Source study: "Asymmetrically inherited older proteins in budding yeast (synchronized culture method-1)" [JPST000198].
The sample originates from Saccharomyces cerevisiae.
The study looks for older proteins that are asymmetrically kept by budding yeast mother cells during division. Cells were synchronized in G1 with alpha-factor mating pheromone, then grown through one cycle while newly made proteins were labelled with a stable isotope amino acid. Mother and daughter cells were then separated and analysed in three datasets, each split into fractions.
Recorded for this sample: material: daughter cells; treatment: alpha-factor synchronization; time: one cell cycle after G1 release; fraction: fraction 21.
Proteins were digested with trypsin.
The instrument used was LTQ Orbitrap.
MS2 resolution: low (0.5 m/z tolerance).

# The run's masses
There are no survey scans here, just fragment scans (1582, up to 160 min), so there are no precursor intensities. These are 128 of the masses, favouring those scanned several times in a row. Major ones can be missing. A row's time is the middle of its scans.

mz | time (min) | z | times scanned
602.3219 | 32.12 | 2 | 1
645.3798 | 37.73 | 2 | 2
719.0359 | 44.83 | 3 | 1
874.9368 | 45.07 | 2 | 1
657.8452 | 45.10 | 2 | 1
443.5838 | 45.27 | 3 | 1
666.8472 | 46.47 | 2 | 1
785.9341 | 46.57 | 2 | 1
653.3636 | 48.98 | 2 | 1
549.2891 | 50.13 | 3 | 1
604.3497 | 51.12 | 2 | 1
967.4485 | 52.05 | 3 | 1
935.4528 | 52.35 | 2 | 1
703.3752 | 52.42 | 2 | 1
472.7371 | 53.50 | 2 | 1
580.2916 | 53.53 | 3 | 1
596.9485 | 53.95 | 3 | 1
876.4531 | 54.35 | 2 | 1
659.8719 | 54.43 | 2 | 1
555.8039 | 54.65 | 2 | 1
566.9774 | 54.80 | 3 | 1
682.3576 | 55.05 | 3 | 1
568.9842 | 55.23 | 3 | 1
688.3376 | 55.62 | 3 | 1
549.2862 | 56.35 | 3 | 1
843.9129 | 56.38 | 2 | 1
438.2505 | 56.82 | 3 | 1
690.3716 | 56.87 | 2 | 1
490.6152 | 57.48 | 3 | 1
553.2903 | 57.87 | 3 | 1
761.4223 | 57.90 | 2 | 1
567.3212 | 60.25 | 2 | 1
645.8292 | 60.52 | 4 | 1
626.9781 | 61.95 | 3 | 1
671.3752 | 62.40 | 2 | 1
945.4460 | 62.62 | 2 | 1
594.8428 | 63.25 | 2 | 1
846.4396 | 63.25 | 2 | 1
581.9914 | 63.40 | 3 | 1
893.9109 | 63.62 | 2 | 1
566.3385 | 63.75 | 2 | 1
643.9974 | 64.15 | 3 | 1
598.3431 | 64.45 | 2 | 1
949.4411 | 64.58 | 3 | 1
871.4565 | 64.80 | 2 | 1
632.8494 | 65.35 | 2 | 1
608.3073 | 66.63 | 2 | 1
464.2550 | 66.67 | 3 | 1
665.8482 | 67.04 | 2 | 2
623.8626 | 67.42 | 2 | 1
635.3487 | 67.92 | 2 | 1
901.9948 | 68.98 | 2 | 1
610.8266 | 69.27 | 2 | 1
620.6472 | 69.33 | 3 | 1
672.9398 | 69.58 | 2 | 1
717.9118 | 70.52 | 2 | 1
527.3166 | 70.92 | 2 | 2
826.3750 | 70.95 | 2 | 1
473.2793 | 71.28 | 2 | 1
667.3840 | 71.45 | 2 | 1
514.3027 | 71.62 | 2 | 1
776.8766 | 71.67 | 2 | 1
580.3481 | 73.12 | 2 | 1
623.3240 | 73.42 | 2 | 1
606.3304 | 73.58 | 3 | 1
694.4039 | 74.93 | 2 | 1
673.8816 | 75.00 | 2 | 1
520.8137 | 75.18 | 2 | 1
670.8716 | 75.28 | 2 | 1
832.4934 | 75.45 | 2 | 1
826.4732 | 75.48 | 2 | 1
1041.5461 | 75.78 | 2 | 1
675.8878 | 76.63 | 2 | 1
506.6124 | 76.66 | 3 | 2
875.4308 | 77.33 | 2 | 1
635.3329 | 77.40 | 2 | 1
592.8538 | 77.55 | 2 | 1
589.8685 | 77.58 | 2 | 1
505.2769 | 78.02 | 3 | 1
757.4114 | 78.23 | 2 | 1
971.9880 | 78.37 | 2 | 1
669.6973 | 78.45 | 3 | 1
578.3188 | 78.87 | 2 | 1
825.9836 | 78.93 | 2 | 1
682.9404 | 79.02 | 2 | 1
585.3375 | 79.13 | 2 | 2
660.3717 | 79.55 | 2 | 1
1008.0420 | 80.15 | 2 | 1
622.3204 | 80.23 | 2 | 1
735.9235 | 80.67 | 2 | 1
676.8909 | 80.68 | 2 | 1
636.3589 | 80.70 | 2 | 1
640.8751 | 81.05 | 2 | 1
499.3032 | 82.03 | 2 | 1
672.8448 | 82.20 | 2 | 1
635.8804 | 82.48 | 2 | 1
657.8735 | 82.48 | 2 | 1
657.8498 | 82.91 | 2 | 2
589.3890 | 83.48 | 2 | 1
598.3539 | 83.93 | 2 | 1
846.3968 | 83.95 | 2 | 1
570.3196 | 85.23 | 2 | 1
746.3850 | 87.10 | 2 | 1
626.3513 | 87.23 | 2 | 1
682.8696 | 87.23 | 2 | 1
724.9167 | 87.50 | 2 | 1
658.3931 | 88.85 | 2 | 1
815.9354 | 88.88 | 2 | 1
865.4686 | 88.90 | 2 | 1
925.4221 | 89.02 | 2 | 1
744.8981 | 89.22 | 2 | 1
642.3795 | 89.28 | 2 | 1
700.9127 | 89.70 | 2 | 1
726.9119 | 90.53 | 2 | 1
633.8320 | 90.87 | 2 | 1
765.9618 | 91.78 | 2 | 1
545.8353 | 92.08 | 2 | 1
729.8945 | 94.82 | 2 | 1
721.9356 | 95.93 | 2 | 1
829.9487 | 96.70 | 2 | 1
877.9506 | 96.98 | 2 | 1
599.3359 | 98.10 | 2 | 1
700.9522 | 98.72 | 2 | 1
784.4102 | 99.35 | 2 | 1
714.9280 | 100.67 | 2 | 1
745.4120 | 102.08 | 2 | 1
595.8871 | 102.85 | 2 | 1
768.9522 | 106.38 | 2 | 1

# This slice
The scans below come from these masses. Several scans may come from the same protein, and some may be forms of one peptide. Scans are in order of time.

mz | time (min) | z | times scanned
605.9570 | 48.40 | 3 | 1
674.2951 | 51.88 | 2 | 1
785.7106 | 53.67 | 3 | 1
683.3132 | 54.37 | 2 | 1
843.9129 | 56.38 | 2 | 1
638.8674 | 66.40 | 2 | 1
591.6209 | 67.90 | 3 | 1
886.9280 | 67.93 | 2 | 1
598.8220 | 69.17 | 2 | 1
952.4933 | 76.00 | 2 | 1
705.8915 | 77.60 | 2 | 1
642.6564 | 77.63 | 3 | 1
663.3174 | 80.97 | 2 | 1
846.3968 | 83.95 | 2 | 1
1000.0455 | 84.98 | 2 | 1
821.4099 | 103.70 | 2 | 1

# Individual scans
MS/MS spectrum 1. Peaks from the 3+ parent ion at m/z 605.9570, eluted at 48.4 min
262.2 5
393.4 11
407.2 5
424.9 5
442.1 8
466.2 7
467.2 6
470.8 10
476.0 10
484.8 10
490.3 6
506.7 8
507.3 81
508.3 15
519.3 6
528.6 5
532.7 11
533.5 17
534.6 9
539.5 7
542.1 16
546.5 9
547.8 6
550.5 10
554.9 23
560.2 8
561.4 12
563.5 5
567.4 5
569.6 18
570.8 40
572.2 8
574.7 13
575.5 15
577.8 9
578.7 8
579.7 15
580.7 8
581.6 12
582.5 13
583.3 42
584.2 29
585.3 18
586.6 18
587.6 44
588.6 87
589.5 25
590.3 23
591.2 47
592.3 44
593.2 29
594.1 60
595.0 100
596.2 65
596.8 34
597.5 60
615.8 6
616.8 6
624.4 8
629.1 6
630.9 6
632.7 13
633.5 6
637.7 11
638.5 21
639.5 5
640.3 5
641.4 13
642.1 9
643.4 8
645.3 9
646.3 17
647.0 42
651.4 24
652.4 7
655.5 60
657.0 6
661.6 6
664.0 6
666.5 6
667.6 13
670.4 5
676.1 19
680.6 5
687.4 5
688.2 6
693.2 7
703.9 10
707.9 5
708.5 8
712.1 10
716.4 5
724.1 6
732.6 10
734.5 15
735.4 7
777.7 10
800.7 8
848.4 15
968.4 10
Sequences that fit:
1) SQHIGQGPYNQVNMSR	99%
Source protein: Suppressor protein MPT5 (MPT5, P39016)
Assignments: 507.3 y4 | 655.5 b12(2+) | 583.3 y10(2+) | 596.8 b11-H2O(2+) | 651.4 b6 | 554.9 y9(2+) | 676.1 y12(2+) | 542.1 b10(2+) | 734.5 y6 | 848.4 y7 | 508.3 y4+i | 393.4 y3 | 968.4 b9 | 484.8 b9(2+) | 732.6 y13(2+) | 708.5 b7 | 652.4 b6+i | 735.4 y6+i | 466.2 b4 | 716.4 y6-H2O

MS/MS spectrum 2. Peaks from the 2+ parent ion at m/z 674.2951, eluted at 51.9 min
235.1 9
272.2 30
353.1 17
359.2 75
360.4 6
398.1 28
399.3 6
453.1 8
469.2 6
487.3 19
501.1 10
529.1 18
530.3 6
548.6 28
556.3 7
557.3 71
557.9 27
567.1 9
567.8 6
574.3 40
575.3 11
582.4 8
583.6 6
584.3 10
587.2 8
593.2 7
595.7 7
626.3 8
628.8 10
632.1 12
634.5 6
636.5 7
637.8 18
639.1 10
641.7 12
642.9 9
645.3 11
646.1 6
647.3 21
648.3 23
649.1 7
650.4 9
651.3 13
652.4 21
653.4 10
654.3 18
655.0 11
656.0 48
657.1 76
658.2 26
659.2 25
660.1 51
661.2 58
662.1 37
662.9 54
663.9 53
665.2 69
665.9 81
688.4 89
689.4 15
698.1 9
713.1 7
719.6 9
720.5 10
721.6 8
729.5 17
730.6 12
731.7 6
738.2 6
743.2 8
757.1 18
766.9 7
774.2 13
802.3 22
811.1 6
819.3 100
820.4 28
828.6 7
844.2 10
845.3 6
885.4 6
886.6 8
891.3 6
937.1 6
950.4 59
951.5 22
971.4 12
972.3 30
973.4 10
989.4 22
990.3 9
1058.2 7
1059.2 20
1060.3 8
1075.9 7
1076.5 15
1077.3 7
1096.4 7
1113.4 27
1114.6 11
Sequences that fit:
1) YAYMMNSQSPR	99%
Source protein: Nucleoporin POM34 (POM34, Q12445)
Assignments: 819.3 y7 | 688.4 y6 | 359.2 y3 | 557.3 y9(2+) | 665.2 parent-H2O(2+) | 950.4 y8 | 660.1 b5 | 574.3 y5 | 272.2 y2 | 820.4 y7+i | 398.1 b3 | 1113.4 y9 | 989.4 b8 | 951.5 y8+i | 802.3 y7-NH3 | 487.3 y4 | 529.1 b4 | 1076.5 b9 | 689.4 y6+i | 774.2 b6 | 971.4 b8-H2O | 1114.6 y9+i | 575.3 y5+i | 844.2 b7-NH3 | 235.1 b2 | 990.3 b8+i | 1096.4 y9-NH3 | 556.3 y5-H2O | 360.4 y3+i | 469.2 y4-H2O | 530.3 b4+i | 845.3 b7-NH3+i | 399.3 b3+i

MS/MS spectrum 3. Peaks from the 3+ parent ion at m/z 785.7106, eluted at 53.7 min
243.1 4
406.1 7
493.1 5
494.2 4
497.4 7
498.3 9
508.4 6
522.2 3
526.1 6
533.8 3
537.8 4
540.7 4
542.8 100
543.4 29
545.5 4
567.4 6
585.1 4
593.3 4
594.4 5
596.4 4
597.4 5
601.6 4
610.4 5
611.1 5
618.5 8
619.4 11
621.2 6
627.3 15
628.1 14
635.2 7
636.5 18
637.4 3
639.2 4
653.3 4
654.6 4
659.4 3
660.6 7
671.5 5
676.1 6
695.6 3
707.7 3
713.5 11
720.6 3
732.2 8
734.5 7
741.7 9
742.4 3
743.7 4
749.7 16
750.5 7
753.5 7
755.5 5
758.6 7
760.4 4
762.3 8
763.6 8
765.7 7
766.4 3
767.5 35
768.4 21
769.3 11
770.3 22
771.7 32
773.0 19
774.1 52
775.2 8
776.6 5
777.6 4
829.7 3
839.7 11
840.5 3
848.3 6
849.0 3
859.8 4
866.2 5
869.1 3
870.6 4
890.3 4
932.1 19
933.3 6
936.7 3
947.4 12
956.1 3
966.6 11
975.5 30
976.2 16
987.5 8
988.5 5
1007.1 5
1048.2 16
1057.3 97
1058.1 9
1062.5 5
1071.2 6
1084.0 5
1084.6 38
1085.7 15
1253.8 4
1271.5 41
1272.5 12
Sequences that fit:
1) NQYSPNSHNQTPPMVTIQNGK	90%
Source protein: Cell division control protein 7 (CDC7, P06243)
Assignments: 542.8 y10(2+) | 1057.3 y19(2+) | 774.1 y14-H2O(2+) or b7-NH3 | 1271.5 b11 | 1084.6 y10 | 975.5 y18(2+) | 932.1 y17(2+) | 636.5 b11(2+) | 1048.2 y19-H2O(2+) | 627.3 b11-H2O(2+) | 1085.7 y10+i | 1272.5 b11+i | 966.6 y18-H2O(2+) | 839.7 b15-H2O(2+) | 987.5 y9 | 406.1 b3 | 493.1 b4 | 988.5 y9+i | 593.3 y11(2+) | 243.1 b2

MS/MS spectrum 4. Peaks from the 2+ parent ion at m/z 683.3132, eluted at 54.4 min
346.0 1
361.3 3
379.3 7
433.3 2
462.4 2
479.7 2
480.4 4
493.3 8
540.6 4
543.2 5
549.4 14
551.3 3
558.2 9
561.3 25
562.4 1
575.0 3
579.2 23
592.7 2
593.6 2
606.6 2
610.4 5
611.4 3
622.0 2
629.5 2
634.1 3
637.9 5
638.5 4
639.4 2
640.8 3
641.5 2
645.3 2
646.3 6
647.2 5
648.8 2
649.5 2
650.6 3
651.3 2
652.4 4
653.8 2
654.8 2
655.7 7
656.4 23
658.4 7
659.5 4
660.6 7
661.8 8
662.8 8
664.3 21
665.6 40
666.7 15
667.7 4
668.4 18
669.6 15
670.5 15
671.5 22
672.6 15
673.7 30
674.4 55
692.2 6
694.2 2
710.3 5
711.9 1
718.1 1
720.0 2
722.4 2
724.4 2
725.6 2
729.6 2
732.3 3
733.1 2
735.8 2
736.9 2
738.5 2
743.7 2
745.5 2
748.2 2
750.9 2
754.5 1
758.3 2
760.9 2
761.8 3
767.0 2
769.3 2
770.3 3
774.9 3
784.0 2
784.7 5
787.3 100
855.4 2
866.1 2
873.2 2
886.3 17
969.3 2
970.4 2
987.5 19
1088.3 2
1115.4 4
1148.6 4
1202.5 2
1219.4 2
Sequences that fit:
1) YSQTVMYNTMK	99%
Source protein: Mitochondrial fusion and transport protein UGO1 (UGO1, Q03327)
Assignments: 787.3 y6 | 674.4 parent-H2O(2+) | 561.3 b5-H2O | 579.2 b5 | 656.4 y5 | 987.5 y8 or b8 | 886.3 y7 | 549.4 y9-H2O(2+) | 558.2 y9(2+) | 493.3 y4 | 480.4 b4 | 551.3 a5 | 770.3 y6-NH3 | 855.4 b7-H2O

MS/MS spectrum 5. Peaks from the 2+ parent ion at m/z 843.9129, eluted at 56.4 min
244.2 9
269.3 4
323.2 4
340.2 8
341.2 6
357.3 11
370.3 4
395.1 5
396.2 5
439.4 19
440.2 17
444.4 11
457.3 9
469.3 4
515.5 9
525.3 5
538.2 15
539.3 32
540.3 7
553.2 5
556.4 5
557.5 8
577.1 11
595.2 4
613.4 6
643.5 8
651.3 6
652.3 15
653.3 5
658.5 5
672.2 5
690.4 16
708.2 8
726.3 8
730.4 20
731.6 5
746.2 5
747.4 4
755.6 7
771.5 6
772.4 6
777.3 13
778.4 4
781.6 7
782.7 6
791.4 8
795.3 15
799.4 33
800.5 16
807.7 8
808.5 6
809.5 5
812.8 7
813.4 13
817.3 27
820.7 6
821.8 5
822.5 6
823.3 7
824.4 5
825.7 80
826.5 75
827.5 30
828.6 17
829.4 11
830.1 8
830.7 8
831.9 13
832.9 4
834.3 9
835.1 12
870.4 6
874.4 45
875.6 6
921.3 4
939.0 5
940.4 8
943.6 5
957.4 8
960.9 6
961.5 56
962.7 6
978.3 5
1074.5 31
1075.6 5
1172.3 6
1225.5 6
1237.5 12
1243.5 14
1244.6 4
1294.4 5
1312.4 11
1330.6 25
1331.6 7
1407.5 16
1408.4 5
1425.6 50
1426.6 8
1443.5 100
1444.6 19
Sequences that fit:
1) SSSSTYLSGSSQASLPK	99%
Source protein: Activator of SKN7 protein 10 (ASK10, P48361)
Assignments: 1443.5 b15 | 961.5 y10 | 1425.6 y14 | 874.4 y9 | 1074.5 y11 | 817.3 y8 | 1330.6 b14 | 730.4 y7 | 1444.6 b15+i | 795.3 b8-H2O | 1243.5 b13 | 813.4 b8 | 835.1 parent-H2O(2+) | 1237.5 y12 | 357.3 y3 | 1312.4 b14-H2O | 444.4 y4 | 515.5 y5 | 244.2 y2 | 726.3 b7 | 957.4 b10 | 643.5 y6 | 708.2 b7-H2O | 340.2 y3-NH3 | 1331.6 b14+i | 1172.3 b12 | 962.7 y10+i | 1225.5 b13-H2O | 870.4 b9 | 875.6 y9+i | 1075.6 y11+i | 595.2 b6-H2O | 1244.6 b13+i

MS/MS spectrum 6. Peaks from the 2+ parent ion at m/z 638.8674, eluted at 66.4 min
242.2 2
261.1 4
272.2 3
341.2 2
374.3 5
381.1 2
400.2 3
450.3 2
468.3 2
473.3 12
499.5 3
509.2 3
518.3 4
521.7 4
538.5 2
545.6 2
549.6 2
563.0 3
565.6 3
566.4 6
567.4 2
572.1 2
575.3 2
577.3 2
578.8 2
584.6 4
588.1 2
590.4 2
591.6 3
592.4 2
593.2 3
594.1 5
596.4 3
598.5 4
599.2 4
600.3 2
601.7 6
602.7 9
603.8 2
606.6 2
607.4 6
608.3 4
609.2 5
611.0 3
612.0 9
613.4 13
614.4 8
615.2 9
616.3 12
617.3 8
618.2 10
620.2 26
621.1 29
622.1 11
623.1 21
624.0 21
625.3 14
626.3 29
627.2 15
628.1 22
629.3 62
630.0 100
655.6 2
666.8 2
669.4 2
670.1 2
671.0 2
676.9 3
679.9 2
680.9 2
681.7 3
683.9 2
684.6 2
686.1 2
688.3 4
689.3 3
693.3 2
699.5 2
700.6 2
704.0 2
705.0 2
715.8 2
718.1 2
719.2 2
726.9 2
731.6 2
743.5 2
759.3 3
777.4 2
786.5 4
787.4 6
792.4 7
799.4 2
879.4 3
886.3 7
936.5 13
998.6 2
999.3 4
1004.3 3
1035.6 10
Sequences that fit:
1) QLVGSYGVVINK	99%
Source protein: Proteasome activator BLM10 (BLM10, P43583)
Assignments: 630.0 parent-H2O(2+) | 629.3 y6 | 936.5 y9 | 473.3 y4 | 1035.6 y10 | 792.4 y7 | 787.4 b8-NH3 | 374.3 y3 | 261.1 y2 | 688.3 b7-NH3 | 341.2 b3

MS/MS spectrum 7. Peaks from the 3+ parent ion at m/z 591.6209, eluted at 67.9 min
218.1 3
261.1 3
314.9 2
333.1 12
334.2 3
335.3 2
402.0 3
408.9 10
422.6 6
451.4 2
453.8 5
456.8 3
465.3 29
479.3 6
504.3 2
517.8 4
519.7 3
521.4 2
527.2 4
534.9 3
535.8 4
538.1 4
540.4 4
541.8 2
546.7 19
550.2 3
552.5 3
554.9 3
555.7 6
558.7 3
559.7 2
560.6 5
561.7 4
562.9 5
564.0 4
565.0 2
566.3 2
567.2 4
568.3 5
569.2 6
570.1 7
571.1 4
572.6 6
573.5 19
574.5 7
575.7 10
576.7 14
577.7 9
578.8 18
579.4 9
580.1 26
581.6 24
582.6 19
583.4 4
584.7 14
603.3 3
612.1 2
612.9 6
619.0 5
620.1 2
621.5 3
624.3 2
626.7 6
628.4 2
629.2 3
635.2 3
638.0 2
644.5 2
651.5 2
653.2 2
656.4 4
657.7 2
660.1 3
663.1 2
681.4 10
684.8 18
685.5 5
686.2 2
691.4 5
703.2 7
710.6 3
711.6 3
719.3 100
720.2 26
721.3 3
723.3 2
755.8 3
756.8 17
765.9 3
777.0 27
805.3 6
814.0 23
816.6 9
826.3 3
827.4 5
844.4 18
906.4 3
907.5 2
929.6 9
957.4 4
Sequences that fit:
1) RPTNAYLLYC[+57.0215]EMNK	99%
Source protein: Non-histone protein 10 (NHP10, Q03435)
Assignments: 465.3 b8(2+) | 814.0 b13(2+) | 546.7 b9(2+) | 844.4 y6 | 756.8 b12(2+) | 408.9 b7(2+) | 681.4 y5 | 816.6 b7 | 929.6 b8 | 540.4 b5 | 957.4 y7 | 521.4 y4

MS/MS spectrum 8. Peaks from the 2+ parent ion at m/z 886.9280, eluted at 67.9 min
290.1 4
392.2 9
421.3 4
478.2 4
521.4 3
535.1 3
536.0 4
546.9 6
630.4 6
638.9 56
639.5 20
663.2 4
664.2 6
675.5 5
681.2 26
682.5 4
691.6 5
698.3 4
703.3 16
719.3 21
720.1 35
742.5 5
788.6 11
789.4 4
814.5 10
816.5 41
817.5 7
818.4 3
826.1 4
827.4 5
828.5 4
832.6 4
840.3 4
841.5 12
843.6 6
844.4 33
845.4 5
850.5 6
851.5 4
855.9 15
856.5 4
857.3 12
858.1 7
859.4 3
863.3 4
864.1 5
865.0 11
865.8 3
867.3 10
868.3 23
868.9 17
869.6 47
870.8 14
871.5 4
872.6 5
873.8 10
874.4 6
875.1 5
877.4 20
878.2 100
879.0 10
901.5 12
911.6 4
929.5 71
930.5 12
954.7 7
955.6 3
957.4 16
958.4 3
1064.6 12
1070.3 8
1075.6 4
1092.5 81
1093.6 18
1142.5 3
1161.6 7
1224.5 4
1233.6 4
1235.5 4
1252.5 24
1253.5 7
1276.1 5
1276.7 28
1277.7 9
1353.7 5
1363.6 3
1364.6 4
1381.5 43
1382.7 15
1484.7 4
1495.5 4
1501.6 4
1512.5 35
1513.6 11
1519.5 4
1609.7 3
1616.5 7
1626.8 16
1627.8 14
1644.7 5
Same neutral mass as scan 7, in a different charge state and at about the same time. Recurring here: scan 7's b7, b8, y4, y5, y6 and y7.
Sequences that fit:
1) RPTNAYLLYC[+57.0215]EMNK	99%
Source protein: Non-histone protein 10 (NHP10, Q03435)
Assignments: 878.2 parent-H2O(2+) | 1092.5 b9 | 929.5 b8 | 1381.5 b11 | 816.5 b7 | 1512.5 b12 | 844.4 y6 | 681.2 y5 | 1252.5 b10 | 1093.6 b9+i | 703.3 b6 | 957.4 y7 | 1626.8 b13 | 1382.7 b11+i | 1627.8 b13+i | 930.5 b8+i | 1064.6 a9 | 1513.6 b12+i | 392.2 y3 | 1253.5 b10+i | 817.5 b7+i | 664.2 y5-NH3 | 1353.7 a11 | 845.4 y6+i | 1233.6 y9 | 1075.6 b9-NH3 | 1364.6 b11-NH3 | 1235.5 b10-NH3 | 1501.6 y12-H2O | 911.6 b8-H2O | 1484.7 a12 | 663.2 y5-H2O | 1609.7 b13-NH3 | 521.4 y4 | 958.4 y7+i | 1363.6 b11-H2O

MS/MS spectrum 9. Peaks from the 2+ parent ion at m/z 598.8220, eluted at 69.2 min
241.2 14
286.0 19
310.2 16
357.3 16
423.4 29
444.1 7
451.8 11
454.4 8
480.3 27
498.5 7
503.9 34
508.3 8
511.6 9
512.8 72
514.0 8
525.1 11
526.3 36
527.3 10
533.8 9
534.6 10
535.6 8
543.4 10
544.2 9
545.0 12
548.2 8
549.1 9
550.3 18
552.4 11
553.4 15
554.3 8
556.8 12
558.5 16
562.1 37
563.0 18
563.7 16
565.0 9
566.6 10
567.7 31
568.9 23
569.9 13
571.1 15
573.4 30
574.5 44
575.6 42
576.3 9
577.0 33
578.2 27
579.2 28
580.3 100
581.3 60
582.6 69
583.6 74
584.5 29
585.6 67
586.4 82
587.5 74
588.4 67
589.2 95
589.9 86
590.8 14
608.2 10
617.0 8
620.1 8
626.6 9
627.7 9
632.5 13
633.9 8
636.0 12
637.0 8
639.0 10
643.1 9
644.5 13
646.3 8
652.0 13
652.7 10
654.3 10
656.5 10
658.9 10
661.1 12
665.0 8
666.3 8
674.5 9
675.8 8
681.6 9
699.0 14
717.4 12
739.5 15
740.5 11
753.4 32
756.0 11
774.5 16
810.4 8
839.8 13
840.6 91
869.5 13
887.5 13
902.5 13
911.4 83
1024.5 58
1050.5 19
Sequences that fit:
1) TALASC[+57.0215]IGLYK	99%
Source protein: Uncharacterized protein YGL159W (YGL159W, P53110)
Assignments: 840.6 y7 | 589.9 parent-H2O(2+) | 911.4 y8 | 512.8 y9(2+) | 1024.5 y9 | 753.4 y6 | 480.3 y4 | 1050.5 b10 | 286.0 b3 | 310.2 y2 | 357.3 b4 | 887.5 b9 | 717.4 b7 | 576.3 y5-NH3 or a6 | 548.2 y10(2+) | 444.1 b5

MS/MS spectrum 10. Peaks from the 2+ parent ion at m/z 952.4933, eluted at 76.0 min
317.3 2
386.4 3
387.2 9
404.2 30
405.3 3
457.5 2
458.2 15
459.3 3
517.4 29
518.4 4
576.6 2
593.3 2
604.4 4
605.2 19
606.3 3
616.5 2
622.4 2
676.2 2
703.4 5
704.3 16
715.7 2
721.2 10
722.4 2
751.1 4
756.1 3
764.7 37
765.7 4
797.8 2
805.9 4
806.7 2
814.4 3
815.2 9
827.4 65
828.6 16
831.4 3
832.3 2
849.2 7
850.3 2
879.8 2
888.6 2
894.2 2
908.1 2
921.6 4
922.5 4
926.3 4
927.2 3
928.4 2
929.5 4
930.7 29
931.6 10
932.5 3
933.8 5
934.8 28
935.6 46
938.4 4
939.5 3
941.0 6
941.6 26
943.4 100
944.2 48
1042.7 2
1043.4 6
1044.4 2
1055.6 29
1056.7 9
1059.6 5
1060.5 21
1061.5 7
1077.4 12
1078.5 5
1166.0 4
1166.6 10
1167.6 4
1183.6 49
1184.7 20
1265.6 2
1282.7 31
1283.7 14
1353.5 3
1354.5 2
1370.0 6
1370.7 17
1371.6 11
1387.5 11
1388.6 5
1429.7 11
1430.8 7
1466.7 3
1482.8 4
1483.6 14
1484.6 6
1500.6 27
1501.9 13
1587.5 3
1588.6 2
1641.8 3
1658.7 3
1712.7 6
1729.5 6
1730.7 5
Sequences that fit:
1) QFQAFVQNNPNVISAAR	99%
Source protein: Histone deacetylase HOS3 (HOS3, Q02959)
Assignments: 943.4 parent-H2O(2+) | 827.4 y8 | 1183.6 y11 | 1282.7 y12 | 404.2 y4 or b3 | 517.4 y5 | 1055.6 y10 | 1500.6 y14 or b13 | 941.6 y9 | 1060.5 b9-NH3 | 1184.7 y11+i | 605.2 b5-NH3 | 1370.7 b12-NH3 | 828.6 y8+i | 704.3 b6-NH3 | 458.2 b4-NH3 | 1283.7 y12+i | 1077.4 b9 | 1371.6 b12-NH3+i | 1387.5 b12 | 1429.7 y13 | 1166.6 y11-NH3 | 721.2 b6 | 815.2 y15(2+) | 1056.7 y10+i | 387.2 b3-NH3 or y4-NH3 | 1430.8 y13+i | 1061.5 b9-NH3+i | 1059.6 b9-H2O | 703.4 b6-H2O | 1388.6 b12+i | 1078.5 b9+i | 518.4 y5+i | 604.4 b5-H2O | 1167.6 y11-NH3+i | 1658.7 b15 | 606.3 b5-NH3+i | 459.3 b4-NH3+i | 1641.8 b15-NH3 | 831.4 b7-H2O | 722.4 b6+i | 616.5 y6 | 317.3 y3 | 622.4 b5 | 888.6 y16(2+) | 1265.6 y12-NH3

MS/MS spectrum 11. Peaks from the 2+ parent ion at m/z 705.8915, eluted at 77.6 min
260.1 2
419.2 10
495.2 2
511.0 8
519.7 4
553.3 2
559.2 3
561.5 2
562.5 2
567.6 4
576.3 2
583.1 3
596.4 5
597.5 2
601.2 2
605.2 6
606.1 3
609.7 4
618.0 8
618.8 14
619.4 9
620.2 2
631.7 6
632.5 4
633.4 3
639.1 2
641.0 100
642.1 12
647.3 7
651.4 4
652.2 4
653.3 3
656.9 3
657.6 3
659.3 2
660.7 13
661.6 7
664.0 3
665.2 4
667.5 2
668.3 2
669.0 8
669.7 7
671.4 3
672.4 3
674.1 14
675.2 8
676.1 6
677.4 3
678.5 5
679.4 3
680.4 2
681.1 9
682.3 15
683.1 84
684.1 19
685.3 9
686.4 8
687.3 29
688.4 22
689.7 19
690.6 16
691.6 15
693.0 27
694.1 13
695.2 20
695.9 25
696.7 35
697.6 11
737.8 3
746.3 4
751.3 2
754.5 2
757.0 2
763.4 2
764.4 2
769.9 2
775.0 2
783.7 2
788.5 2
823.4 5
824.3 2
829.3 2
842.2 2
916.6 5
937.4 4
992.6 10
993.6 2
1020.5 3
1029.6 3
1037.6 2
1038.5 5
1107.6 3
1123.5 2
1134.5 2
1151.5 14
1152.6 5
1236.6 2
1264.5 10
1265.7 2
Sequences that fit:
1) RFDYLQNTILK	99%
Source protein: Protein MLP1 (MLP1, Q02455)
Assignments: 696.7 parent-H2O(2+) | 695.2 b5 | 1151.5 b9 | 618.8 y10-H2O(2+) | 419.2 b3 | 992.6 y8 | 1264.5 b10 | 1152.6 b9+i | 1038.5 b8 | 823.4 b6 | 937.4 b7 | 677.4 b5-H2O | 1020.5 b8-H2O | 1107.6 y9 | 993.6 y8+i | 260.1 y2 | 824.3 b6+i | 1265.7 b10+i | 1134.5 b9-NH3

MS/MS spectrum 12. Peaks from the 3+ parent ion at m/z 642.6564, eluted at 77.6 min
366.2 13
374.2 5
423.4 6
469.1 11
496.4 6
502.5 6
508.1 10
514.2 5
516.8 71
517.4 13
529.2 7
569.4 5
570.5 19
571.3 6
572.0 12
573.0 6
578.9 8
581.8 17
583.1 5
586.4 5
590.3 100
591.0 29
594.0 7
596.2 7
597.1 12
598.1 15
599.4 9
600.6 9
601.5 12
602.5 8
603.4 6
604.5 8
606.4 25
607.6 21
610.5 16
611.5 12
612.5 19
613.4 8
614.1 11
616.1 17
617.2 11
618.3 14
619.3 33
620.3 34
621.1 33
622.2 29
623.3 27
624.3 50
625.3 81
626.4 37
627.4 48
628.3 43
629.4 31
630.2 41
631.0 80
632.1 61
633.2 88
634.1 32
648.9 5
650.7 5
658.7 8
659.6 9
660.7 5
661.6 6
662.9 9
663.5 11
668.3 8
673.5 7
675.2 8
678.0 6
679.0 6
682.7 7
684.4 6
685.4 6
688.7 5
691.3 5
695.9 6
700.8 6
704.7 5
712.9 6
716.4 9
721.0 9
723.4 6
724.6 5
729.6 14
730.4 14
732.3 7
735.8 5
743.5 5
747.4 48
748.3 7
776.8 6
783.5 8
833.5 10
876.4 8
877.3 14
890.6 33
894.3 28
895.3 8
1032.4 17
Sequences that fit:
1) YNGQQGVFPGNYVQLNK	90%
Source protein: Reduced viability upon starvation protein 167 (RVS167, P39743)
Assignments: 590.3 y10(2+) | 516.8 y9(2+) | 747.4 b7 | 630.2 b6-H2O | 890.6 b16(2+) | 894.3 b8 | 1032.4 y9 | 663.5 b12(2+) | 833.5 b15(2+) | 668.3 y12(2+) | 895.3 b8+i | 732.3 y13(2+) | 748.3 b7+i | 374.2 y3

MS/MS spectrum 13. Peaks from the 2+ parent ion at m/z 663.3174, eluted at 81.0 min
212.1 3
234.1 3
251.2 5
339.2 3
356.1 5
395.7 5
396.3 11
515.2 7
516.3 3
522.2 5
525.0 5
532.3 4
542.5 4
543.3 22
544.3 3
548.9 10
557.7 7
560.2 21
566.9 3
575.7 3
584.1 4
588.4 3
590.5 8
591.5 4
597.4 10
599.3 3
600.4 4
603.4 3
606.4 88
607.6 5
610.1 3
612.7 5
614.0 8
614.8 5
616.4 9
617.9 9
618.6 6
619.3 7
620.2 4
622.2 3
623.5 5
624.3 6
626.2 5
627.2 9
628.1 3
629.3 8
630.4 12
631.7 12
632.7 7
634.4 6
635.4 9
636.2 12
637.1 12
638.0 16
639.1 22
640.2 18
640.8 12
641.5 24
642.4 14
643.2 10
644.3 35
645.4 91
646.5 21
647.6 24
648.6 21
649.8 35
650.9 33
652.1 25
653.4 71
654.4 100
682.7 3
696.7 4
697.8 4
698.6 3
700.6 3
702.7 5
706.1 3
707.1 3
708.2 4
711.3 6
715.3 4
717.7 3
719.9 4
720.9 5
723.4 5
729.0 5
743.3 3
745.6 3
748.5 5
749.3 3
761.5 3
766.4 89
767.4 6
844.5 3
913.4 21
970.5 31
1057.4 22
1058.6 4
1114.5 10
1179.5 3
Sequences that fit:
1) NPGSGFPFGNGFK	99%
Source protein: DnaJ-like chaperone JEM1 (JEM1, P40358)
Assignments: 654.4 parent-H2O(2+) | 766.4 y7 | 606.4 y12(2+) | 970.5 y9 | 1057.4 y10 | 543.3 b6-NH3 | 560.2 b6 | 913.4 y8 | 548.9 y11-H2O(2+) | 1114.5 y11 | 597.4 y12-H2O(2+) | 767.4 y7+i | 522.2 y5 | 356.1 b4 | 1058.6 y10+i | 544.3 b6-NH3+i | 212.1 b2 | 1179.5 b12

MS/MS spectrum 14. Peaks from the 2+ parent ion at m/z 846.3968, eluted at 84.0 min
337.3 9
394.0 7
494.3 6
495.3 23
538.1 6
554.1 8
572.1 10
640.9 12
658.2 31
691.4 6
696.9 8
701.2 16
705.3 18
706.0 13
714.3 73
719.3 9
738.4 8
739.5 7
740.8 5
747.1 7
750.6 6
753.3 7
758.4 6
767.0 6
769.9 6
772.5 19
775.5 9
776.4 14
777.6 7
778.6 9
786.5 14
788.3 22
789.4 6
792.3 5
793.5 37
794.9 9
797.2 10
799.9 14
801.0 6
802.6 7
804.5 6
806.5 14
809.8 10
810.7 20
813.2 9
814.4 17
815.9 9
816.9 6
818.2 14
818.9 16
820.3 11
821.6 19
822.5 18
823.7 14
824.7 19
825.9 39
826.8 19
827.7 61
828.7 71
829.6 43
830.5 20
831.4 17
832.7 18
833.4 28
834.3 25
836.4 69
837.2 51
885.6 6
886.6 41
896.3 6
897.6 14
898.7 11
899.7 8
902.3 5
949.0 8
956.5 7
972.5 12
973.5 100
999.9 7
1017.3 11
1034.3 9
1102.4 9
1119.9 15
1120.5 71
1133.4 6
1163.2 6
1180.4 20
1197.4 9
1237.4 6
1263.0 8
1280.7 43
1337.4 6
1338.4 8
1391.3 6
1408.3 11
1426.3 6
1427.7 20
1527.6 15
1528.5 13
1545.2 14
Sequences that fit:
1) YTFC[+57.0215]FSNNYGTALK[+6.0201]	99%
Source protein: Protein ERP2 (ERP2, P39704)
Assignments: 973.5 y9 | 714.3 y12(2+) | 1120.5 y10 | 1280.7 y11 | 886.6 y8 | 658.2 y6 | 495.3 y5 | 788.3 b6-H2O | 1427.7 y12 | 1180.4 b9-NH3 | 772.5 y7 | 701.2 b5-H2O | 640.9 y11(2+) | 1017.3 b8-NH3 | 572.1 b4 | 1034.3 b8 | 719.3 b5 | 337.3 y3 | 1197.4 b9 | 554.1 b4-H2O | 956.5 y9-NH3 | 691.4 a5 | 789.4 b6-H2O+i | 1237.4 b10-NH3 | 902.3 b7-H2O

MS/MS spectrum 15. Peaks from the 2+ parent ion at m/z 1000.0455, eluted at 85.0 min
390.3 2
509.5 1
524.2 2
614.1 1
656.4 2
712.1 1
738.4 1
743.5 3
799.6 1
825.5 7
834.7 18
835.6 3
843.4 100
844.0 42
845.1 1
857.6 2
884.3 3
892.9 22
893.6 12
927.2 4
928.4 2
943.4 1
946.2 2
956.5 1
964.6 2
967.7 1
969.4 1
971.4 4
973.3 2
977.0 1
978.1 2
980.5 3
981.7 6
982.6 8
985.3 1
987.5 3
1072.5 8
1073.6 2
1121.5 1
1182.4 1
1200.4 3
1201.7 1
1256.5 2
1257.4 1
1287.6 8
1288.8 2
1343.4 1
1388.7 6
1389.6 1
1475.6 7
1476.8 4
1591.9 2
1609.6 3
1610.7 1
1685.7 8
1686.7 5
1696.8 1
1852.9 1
Sequences that fit:
1) TIVPISTSQTNNSFLSGVK[+6.0201]	99%
Source protein: Regulatory protein SIR4 (SIR4, P11978)
Assignments: 843.4 y16(2+) | 892.9 y17(2+) | 834.7 y16-H2O(2+) or y16-NH3(2+) | 1072.5 y10 | 1685.7 y16 | 1287.6 y12 | 1475.6 y14 | 1388.7 y13 | 1686.7 y16+i | 927.2 b9 | 971.4 y9 | 1476.8 y14+i | 1200.4 y11 | 743.5 y7 | 1256.5 b12 | 857.6 y8 | 1073.6 y10+i | 1288.8 y12+i | 1257.4 b12+i | 1389.6 y13+i

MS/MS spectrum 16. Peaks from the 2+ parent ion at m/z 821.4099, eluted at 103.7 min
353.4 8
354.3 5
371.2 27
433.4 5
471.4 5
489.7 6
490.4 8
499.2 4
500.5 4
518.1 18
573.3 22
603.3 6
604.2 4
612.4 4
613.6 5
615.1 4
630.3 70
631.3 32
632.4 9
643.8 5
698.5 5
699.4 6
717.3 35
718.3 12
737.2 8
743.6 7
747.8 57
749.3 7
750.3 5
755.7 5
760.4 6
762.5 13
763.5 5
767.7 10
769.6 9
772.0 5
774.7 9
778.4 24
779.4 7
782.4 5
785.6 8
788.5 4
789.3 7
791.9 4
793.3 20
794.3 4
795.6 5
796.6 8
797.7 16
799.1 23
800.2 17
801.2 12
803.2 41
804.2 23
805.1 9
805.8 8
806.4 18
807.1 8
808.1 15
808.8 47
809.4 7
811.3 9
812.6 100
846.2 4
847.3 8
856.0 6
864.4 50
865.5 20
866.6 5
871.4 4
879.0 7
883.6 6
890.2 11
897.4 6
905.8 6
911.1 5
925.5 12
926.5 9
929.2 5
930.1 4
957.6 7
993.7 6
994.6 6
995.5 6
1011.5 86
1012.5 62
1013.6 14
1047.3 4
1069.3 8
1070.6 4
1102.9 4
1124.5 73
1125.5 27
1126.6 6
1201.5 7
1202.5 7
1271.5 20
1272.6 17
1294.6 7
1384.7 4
Sequences that fit:
1) C[+57.0215]PLFIFFSGPQGSGK	99%
Source protein: Probable ATP-dependent kinase TDA10 (TDA10, P42938)
Assignments: 812.6 parent-H2O(2+) | 1011.5 y10 | 1124.5 y11 | 630.3 y7 | 864.4 y9 | 717.3 y8 | 371.2 b3 | 1125.5 y11+i | 778.4 b6 | 573.3 y6 | 1271.5 y12 | 865.5 y9+i | 518.1 b4 | 1272.6 y12+i | 925.5 b7 | 718.3 y8+i | 847.3 y9-NH3 | 779.4 b6+i | 1294.6 b11 | 760.4 b6-H2O | 603.3 a5 | 897.4 a7 | 699.4 y8-H2O | 1384.7 y13

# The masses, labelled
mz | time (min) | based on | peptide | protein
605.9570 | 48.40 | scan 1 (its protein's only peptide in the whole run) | SQHIGQGPYNQVNMSR | MPT5 (rests on one peptide)
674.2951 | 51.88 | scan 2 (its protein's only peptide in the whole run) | YAYMMNSQSPR | POM34 (rests on one peptide)
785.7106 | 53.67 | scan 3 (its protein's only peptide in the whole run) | NQYSPNSHNQTPPMVTIQNGK | CDC7 (rests on one peptide)
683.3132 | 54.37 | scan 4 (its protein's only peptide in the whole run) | YSQTVMYNTMK | UGO1 (rests on one peptide)
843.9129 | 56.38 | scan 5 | SSSSTYLSGSSQASLPK | ASK10
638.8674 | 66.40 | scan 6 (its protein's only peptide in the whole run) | QLVGSYGVVINK | BLM10 (rests on one peptide)
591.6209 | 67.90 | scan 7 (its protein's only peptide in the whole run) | RPTNAYLLYC[+57.0215]EMNK | NHP10 (rests on one peptide)
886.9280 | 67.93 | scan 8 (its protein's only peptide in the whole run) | RPTNAYLLYC[+57.0215]EMNK | NHP10 (rests on one peptide)
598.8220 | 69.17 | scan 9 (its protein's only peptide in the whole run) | TALASC[+57.0215]IGLYK | YGL159W (rests on one peptide)
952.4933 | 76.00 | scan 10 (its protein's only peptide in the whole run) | QFQAFVQNNPNVISAAR | HOS3 (rests on one peptide)
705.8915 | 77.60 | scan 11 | RFDYLQNTILK | MLP1
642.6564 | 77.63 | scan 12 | YNGQQGVFPGNYVQLNK | RVS167
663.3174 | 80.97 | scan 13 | NPGSGFPFGNGFK | JEM1
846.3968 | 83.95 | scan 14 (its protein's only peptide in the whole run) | YTFC[+57.0215]FSNNYGTALK[+6.0201] | ERP2 (rests on one peptide)
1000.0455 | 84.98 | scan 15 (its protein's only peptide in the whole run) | TIVPISTSQTNNSFLSGVK[+6.0201] | SIR4 (rests on one peptide)
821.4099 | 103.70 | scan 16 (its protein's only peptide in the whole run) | C[+57.0215]PLFIFFSGPQGSGK | TDA10 (rests on one peptide)